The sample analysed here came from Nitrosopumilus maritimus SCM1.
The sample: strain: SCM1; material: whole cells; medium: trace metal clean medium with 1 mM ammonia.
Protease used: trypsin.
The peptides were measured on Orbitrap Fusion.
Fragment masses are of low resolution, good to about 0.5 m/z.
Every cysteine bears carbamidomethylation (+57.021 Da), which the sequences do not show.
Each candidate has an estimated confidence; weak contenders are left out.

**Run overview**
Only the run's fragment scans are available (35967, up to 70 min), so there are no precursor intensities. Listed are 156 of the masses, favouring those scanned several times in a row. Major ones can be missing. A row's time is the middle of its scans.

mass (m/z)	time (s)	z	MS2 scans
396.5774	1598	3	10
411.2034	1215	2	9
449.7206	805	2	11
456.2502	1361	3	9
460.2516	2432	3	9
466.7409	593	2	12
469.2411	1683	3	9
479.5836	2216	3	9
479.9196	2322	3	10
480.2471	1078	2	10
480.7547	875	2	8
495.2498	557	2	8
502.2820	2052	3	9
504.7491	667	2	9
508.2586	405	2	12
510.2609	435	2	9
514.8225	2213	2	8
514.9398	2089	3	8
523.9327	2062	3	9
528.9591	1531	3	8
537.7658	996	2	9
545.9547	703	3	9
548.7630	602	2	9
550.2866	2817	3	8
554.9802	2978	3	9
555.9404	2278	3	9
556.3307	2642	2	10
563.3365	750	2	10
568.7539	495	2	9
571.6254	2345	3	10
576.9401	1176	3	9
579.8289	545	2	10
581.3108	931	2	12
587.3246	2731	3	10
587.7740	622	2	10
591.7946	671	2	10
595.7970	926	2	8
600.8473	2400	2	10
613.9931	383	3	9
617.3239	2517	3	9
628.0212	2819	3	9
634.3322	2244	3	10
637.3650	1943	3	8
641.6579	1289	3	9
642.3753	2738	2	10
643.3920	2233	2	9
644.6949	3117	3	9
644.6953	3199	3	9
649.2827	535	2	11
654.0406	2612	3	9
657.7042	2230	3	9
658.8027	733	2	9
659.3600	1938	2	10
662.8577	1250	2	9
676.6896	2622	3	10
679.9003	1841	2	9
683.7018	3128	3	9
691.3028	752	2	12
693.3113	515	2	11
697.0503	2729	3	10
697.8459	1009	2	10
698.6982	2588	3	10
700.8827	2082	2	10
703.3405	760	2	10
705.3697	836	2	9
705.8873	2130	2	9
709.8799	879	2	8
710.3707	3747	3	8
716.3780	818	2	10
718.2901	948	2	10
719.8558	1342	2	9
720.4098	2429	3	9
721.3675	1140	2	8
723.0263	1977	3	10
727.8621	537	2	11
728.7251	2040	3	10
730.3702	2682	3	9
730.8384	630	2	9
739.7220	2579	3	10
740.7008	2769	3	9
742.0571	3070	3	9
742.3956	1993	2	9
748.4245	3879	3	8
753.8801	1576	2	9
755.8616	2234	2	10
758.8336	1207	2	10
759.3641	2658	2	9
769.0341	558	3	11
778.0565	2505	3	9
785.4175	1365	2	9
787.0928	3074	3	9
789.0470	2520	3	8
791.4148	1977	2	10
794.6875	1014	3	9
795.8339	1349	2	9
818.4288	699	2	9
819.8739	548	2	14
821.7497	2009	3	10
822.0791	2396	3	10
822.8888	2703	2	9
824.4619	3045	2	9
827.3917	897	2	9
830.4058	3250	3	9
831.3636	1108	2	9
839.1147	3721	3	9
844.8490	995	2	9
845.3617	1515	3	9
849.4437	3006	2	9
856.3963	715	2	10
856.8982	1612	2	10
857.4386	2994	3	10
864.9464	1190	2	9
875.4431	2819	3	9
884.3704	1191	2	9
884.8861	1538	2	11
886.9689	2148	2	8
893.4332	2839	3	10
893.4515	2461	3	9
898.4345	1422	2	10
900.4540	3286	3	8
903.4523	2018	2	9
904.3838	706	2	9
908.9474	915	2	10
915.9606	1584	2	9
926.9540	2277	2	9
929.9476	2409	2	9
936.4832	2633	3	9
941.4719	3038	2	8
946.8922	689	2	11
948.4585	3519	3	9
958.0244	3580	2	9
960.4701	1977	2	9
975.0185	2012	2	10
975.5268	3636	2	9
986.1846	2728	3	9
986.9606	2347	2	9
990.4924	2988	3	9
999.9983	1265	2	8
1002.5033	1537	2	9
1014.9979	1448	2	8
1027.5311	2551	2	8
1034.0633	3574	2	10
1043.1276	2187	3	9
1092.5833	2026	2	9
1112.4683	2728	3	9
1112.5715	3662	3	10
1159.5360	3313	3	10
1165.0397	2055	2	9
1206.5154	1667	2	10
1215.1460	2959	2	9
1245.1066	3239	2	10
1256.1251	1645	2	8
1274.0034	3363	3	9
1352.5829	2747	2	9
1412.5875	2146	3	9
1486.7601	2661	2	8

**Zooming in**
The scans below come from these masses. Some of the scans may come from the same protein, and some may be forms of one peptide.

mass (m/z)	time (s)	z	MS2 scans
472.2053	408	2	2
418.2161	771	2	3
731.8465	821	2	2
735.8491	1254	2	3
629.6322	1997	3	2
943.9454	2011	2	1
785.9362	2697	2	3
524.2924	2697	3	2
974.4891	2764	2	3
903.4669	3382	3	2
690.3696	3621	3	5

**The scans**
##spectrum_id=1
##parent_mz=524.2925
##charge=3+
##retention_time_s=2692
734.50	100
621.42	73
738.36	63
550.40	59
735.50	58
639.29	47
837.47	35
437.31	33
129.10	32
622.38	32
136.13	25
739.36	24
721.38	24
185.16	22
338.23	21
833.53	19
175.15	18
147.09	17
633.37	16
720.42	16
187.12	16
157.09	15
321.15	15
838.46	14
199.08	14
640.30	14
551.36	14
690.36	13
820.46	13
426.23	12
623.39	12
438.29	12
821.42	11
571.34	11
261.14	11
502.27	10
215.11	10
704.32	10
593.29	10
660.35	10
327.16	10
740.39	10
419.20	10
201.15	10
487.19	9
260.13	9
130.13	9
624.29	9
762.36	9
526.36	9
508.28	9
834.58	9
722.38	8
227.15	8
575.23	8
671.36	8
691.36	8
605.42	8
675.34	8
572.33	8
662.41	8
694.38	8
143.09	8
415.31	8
ID: NPTPDNVVLALVYR [99%]
Fragment ions: 136.13 = Y immonium | 175.15 = y1 | 321.15 = y2-NH3 | 338.23 = y2 | 419.20 = b8++ or y3-H2O | 437.31 = y3 | 438.29 = y3 iso1 | 508.28 = b5-NH3 | 550.40 = y4 | 551.36 = y4 iso1 | 621.42 = y5 | 622.38 = y5 iso1 | 639.29 = b6 | 640.30 = b6 iso1 | 734.50 = y6 | 735.50 = y6 iso1 | 738.36 = b7 | 739.36 = b7 iso1 | 833.53 = y7 | 834.58 = y7 iso1 | 837.47 = b8 | 838.46 = b8 iso1

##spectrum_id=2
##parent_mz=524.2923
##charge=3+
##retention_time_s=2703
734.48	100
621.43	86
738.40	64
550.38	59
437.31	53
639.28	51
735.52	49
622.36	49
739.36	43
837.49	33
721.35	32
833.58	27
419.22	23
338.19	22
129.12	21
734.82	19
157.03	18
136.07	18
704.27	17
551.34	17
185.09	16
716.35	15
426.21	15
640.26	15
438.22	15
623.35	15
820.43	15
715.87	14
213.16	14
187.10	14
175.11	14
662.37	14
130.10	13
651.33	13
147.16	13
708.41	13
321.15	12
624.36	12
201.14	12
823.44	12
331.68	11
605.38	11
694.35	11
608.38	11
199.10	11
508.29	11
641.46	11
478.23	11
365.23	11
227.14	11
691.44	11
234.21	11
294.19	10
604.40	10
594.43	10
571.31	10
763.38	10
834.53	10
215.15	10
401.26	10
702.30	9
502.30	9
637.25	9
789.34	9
Same precursor as scan 1 and at about the same time. Recurring here: scan 1's b8, y1, y2, y3, y4, y5, y6 and y7.
ID: NPTPDNVVLALVYR [99%]
Fragment ions: 136.07 = Y immonium | 175.11 = y1 | 338.19 = y2 | 419.22 = b8++ or y3-H2O | 437.31 = y3 | 438.22 = y3 iso1 | 508.29 = b5-NH3 | 550.38 = y4 | 551.34 = y4 iso1 | 604.40 = y5-NH3 | 621.43 = y5 | 639.28 = b6 | 640.26 = b6 iso1 | 734.48 = y6 | 738.40 = b7 | 833.58 = y7 | 834.53 = y7 iso1 | 837.49 = b8

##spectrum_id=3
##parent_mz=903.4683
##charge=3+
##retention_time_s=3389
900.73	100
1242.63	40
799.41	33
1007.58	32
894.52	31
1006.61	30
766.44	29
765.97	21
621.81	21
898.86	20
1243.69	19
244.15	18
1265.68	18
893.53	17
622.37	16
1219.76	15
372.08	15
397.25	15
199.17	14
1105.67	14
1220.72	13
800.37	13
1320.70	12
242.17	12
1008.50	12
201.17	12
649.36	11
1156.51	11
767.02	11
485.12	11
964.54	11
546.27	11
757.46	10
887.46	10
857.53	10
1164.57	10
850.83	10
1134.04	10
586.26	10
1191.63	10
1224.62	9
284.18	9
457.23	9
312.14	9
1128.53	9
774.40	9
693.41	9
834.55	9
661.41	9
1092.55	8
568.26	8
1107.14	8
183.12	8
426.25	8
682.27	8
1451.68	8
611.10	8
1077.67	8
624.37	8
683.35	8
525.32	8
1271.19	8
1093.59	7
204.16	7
ID: APDLVGIAHYLNTTPEELAQEIEGK [90%]
Fragment ions: 204.16 = y2 | 284.18 = b3 | 397.25 = b4 | 525.32 = a6 | 621.81 = y11++ | 757.46 = y7-NH3 | 774.40 = y7 | 887.46 = y8 | 1107.14 = y20++ | 1128.53 = y10-NH3 | 1156.51 = y21++ | 1224.62 = y11-H2O | 1242.63 = y11 | 1243.69 = y11 iso1

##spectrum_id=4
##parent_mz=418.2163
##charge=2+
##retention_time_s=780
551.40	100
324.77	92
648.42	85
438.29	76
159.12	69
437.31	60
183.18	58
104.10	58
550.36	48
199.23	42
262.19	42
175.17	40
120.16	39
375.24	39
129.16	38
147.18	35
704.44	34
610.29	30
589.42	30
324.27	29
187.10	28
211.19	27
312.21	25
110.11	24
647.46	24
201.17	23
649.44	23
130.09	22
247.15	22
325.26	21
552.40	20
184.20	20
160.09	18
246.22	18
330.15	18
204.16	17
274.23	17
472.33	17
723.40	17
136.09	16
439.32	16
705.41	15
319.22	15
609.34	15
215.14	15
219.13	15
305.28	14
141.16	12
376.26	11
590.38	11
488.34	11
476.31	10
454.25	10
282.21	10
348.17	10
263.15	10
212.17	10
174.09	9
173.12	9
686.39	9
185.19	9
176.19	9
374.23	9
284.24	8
ID: MDTLIDK [90%]
Fragment ions: 129.16 = y1-H2O | 147.18 = y1 | 219.13 = a2 | 247.15 = b2 | 262.19 = y2 | 330.15 = b3-H2O | 348.17 = b3 | 375.24 = y3 | 376.26 = y3 iso1 | 488.34 = y4 | 589.42 = y5 | 590.38 = y5 iso1 | 686.39 = y6-H2O | 704.44 = y6 | 705.41 = y6 iso1

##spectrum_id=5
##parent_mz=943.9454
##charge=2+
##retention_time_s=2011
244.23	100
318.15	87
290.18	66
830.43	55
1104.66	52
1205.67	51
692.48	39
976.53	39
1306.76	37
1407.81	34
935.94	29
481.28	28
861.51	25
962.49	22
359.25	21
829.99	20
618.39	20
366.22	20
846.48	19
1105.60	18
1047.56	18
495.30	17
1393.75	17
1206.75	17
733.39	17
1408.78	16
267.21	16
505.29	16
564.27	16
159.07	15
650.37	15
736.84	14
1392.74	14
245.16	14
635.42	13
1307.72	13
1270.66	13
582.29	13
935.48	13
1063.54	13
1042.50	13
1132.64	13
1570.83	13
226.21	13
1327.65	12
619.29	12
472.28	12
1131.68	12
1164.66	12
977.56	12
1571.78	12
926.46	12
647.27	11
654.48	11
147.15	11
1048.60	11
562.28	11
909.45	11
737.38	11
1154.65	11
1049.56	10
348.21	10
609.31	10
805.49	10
ID: VEHENFADVLDLDQDK [99%]
Fragment ions: 147.15 = y1 | 348.21 = b3-H2O | 366.22 = b3 | 495.30 = b4 | 505.29 = y4 | 609.31 = b5 | 618.39 = y5 | 635.42 = b11++ | 733.39 = y6 | 829.99 = y14++ | 846.48 = y7 | 1131.68 = y10 | 1154.65 = b10 | 1392.74 = y12

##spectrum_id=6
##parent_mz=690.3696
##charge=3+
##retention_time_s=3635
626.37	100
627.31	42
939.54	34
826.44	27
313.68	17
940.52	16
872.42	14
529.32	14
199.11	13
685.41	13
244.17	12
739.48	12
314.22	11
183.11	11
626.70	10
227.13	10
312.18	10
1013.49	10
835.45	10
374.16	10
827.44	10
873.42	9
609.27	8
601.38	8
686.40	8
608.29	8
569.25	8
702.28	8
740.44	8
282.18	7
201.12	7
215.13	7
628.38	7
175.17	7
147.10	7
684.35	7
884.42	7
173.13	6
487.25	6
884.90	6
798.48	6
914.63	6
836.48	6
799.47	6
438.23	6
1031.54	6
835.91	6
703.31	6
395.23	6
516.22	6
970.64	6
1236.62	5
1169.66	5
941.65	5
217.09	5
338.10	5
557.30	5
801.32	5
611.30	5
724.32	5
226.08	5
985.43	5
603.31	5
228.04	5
ID: ESLPEFINTVLSLPPGAER [99%]
Fragment ions: 175.17 = y1 | 199.11 = b2-H2O | 217.09 = b2 | 312.18 = b3-H2O | 313.68 = y6++ | 516.22 = b9++ | 529.32 = y5 | 608.29 = y6-H2O | 609.27 = y6-NH3 | 626.37 = y6 | 685.41 = b6-H2O | 739.48 = y7 | 798.48 = b7-H2O | 826.44 = y8 | 827.44 = y8 iso1 | 939.54 = y9 | 940.52 = y9 iso1 | 970.64 = y18++ | 1013.49 = b9-H2O | 1031.54 = b9

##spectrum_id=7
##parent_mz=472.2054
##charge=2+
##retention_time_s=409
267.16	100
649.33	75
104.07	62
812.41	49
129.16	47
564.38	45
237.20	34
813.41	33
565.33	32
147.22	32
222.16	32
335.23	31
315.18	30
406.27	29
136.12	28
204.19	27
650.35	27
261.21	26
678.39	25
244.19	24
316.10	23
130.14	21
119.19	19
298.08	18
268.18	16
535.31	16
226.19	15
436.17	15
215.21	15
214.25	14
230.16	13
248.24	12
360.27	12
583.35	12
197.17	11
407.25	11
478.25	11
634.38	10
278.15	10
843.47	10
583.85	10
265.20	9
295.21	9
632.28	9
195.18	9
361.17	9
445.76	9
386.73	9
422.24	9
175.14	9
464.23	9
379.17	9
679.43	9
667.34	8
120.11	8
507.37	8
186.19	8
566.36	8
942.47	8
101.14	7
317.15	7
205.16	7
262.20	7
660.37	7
ID: MYNEAMGK [99%]
Fragment ions: 129.16 = y1-H2O | 136.12 = Y immonium | 147.22 = y1 | 186.19 = y2-H2O | 204.19 = y2 | 267.16 = a2 | 295.21 = b2 | 335.23 = y3 | 406.27 = y4 | 407.25 = y4 iso1 | 535.31 = y5 | 632.28 = y6-NH3 | 649.33 = y6 | 650.35 = y6 iso1 | 812.41 = y7 | 813.41 = y7 iso1

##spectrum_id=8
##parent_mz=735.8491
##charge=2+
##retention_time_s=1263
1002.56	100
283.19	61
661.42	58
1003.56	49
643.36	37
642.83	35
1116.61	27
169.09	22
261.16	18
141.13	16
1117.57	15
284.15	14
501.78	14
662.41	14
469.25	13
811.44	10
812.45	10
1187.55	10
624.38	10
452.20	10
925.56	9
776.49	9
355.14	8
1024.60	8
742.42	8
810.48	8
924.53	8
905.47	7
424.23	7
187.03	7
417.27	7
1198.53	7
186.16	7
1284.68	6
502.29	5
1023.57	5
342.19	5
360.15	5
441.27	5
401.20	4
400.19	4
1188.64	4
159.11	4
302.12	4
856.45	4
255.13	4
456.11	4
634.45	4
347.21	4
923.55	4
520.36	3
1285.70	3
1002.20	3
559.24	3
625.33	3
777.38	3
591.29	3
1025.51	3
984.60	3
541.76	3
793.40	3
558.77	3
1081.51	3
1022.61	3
ID: GEPANPEDPFGVGGK [99%]
Fragment ions: 159.11 = a2 | 169.09 = b2-H2O | 186.16 = y2-H2O | 187.03 = b2 | 261.16 = y3 | 284.15 = b3 | 342.19 = y4-H2O | 355.14 = b4 | 360.15 = y4 | 400.19 = y5-NH3 | 417.27 = y5 | 441.27 = a5 | 452.20 = b5-NH3 | 469.25 = b5 | 501.78 = y10++ | 558.77 = y11++ | 642.83 = y13++ | 661.42 = y7 | 662.41 = y7 iso1 | 776.49 = y8 | 777.38 = y8 iso1 | 793.40 = b8-NH3 | 810.48 = b8 | 905.47 = y9 | 984.60 = y10-H2O | 1002.56 = y10 | 1003.56 = y10 iso1 | 1116.61 = y11 | 1117.57 = y11 iso1 | 1187.55 = y12 | 1188.64 = y12 iso1 | 1284.68 = y13 | 1285.70 = y13 iso1

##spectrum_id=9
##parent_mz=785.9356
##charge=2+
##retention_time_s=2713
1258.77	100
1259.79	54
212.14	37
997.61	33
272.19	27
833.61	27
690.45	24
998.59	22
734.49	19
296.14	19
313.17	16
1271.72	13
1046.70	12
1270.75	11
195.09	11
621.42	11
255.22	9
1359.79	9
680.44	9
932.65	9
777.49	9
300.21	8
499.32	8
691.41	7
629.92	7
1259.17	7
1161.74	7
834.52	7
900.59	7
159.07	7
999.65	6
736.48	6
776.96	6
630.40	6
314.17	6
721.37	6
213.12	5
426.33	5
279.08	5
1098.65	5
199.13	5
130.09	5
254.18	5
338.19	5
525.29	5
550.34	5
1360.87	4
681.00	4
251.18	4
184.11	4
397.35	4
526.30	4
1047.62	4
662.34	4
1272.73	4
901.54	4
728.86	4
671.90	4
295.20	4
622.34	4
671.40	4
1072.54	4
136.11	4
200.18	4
Same neutral mass as scan 1, in a different charge state and at about the same time. Recurring here: scan 1's y2, y4, y5, y6 and y7.
ID: NPTPDNVVLALVYR [99%]
Fragment ions: 136.11 = Y immonium | 184.11 = a2 | 195.09 = b2-NH3 | 212.14 = b2 | 295.20 = b3-H2O | 296.14 = b3-NH3 | 313.17 = b3 | 338.19 = y2 | 525.29 = b5 | 550.34 = y4 | 621.42 = y5 | 629.92 = y11++ | 680.44 = y12++ | 721.37 = b7-NH3 | 728.86 = y13++ | 734.49 = y6 | 776.96 = prec-H2O++ | 833.61 = y7 | 834.52 = y7 iso1 | 932.65 = y8 | 1046.70 = y9 | 1047.62 = y9 iso1 | 1161.74 = y10 | 1258.77 = y11 | 1359.79 = y12 | 1360.87 = y12 iso1

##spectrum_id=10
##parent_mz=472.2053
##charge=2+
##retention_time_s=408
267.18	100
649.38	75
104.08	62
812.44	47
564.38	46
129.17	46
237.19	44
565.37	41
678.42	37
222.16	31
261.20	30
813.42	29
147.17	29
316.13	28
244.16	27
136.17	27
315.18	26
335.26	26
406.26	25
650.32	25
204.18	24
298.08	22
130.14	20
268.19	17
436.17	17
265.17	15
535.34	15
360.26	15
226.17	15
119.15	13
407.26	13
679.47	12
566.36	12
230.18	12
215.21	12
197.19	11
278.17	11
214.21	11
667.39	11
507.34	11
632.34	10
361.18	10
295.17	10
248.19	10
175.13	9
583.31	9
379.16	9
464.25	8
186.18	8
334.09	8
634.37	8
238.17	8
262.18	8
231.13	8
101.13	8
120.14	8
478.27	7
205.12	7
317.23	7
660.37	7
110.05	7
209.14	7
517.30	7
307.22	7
The same precursor as scan 7 and at about the same time. Recurring here: that scan's b2, y1, y2, y3, y4, y5, y6 and y7.
ID: MYNEAMGK [99%]
Fragment ions: 129.17 = y1-H2O | 136.17 = Y immonium | 147.17 = y1 | 186.18 = y2-H2O | 204.18 = y2 | 267.18 = a2 | 295.17 = b2 | 335.26 = y3 | 406.26 = y4 | 517.30 = y5-H2O | 535.34 = y5 | 632.34 = y6-NH3 | 649.38 = y6 | 650.32 = y6 iso1 | 812.44 = y7 | 813.42 = y7 iso1

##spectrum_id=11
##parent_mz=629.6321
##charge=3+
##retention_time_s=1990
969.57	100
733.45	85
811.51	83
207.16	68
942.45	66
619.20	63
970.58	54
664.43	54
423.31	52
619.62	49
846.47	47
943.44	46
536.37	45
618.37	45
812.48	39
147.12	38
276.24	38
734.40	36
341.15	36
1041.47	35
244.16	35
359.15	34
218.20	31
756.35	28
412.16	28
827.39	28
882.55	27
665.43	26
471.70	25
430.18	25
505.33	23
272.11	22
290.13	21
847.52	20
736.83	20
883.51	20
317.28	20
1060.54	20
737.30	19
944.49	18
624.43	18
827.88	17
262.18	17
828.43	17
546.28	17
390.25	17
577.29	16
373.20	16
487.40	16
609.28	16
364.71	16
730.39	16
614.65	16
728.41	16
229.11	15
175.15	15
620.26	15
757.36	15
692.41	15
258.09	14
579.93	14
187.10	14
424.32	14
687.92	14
Same neutral mass as scan 5, at another charge and at about the same time. The peaks in common include scan 5's b5, y1, y4, y5, y6 and y7.
ID: VEHENFADVLDLDQDK [99%]
Fragment ions: 147.12 = y1 | 229.11 = b2 | 262.18 = y2 | 373.20 = y3-NH3 | 390.25 = y3 | 471.70 = b8++ | 505.33 = y4 | 609.28 = b5 | 618.37 = y5 | 687.92 = y12-H2O++ | 728.41 = a6 | 733.45 = y6 | 734.40 = y6 iso1 | 756.35 = b6 | 757.36 = b6 iso1 | 827.39 = b7 | 846.47 = y7 | 847.52 = y7 iso1 | 942.45 = b8 | 943.44 = b8 iso1 | 1041.47 = b9 | 1060.54 = y9

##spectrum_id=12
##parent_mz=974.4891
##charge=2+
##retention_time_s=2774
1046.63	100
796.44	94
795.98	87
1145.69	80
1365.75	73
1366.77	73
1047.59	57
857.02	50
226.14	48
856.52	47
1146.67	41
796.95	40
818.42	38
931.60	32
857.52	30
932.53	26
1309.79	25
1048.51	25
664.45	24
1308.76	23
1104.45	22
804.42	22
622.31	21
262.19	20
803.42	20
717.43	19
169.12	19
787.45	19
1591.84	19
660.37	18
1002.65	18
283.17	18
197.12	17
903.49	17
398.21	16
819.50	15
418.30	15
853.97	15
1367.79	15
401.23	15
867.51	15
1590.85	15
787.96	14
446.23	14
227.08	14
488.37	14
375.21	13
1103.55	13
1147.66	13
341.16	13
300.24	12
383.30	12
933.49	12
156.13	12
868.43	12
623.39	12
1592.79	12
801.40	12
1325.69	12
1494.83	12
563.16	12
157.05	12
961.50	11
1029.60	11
ID: ELDPQGYVDLTNDLLSR [99%]
Fragment ions: 262.19 = y2 | 341.16 = b3-NH3 | 375.21 = y3 | 488.37 = y4 | 622.31 = b6-H2O | 717.43 = y6 | 795.98 = y14++ | 801.40 = y7-NH3 | 803.42 = b7 | 818.42 = y7 | 819.50 = y7 iso1 | 931.60 = y8 | 1029.60 = y9-NH3 | 1046.63 = y9 | 1047.59 = y9 iso1 | 1145.69 = y10 | 1146.67 = y10 iso1 | 1308.76 = y11 | 1365.75 = y12 | 1366.77 = y12 iso1 | 1590.85 = y14

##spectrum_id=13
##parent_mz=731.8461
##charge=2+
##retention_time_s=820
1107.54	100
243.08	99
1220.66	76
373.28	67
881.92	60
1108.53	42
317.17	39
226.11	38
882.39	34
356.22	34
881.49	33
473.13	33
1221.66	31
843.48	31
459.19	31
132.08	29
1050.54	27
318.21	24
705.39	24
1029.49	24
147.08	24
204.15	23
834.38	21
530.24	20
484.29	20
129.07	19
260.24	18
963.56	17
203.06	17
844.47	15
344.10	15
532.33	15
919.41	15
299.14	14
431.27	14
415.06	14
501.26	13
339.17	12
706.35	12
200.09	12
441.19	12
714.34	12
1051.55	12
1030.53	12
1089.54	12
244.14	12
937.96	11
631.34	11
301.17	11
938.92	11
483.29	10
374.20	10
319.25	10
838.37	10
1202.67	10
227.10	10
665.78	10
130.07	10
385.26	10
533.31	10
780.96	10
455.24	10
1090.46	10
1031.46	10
ID: NQLGSEEGFQPEK [99%]
Fragment ions: 129.07 = y1-H2O | 147.08 = y1 | 226.11 = b2-NH3 | 243.08 = b2 | 339.17 = b3-NH3 | 356.22 = b3 | 373.28 = y3 | 374.20 = y3 iso1 | 385.26 = a4 | 483.29 = b5-NH3 or y4-H2O | 484.29 = y4-NH3 | 501.26 = y4 | 631.34 = y5-NH3 | 705.39 = y6 | 706.35 = y6 iso1 | 834.38 = y7 | 963.56 = y8 | 1050.54 = y9 | 1051.55 = y9 iso1 | 1089.54 = y10-H2O | 1107.54 = y10 | 1108.53 = y10 iso1 | 1220.66 = y11 | 1221.66 = y11 iso1

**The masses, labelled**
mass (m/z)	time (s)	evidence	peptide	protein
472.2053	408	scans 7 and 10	MYNEAMGK	Cytochrome c oxidase subunit I (A9A1V9)
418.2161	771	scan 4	MDTLIDK	Uncharacterized protein (A9A570)
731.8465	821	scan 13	NQLGSEEGFQPEK	Redoxin domain protein (A9A5K2)
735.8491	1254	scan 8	GEPANPEDPFGVGGK	Cytochrome c oxidase subunit I (A9A1V9)
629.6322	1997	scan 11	VEHENFADVLDLDQDK	Uncharacterized protein (A9A570)
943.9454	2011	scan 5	VEHENFADVLDLDQDK	Uncharacterized protein (A9A570)
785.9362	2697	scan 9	NPTPDNVVLALVYR	Uncharacterized protein (A9A570)
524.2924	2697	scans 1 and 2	NPTPDNVVLALVYR	Uncharacterized protein (A9A570)
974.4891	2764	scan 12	ELDPQGYVDLTNDLLSR	Uncharacterized protein (A9A4D1)
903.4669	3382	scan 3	APDLVGIAHYLNTTPEELAQEIEGK	Redoxin domain protein (A9A5K2)
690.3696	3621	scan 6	ESLPEFINTVLSLPPGAER	Uncharacterized protein (A9A570)

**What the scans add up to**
- Scans 1, 2, 4, 5, 6, 9 and 11: 4 peptides of Uncharacterized protein (Nmar_0373, A9A570). These scans cover residues 70-99, 117-135 and 146-152 of its 169 residues.
- Scans 3 and 13: 2 peptides of Redoxin domain protein (Nmar_0817, A9A5K2). These scans cover residues 56-80 and 239-251 of its 369 residues.
- Scans 7, 8 and 10: 2 peptides of Cytochrome c oxidase subunit I (Nmar_0184, A9A1V9). These scans cover residues 405-412 and 482-496 of its 508 residues.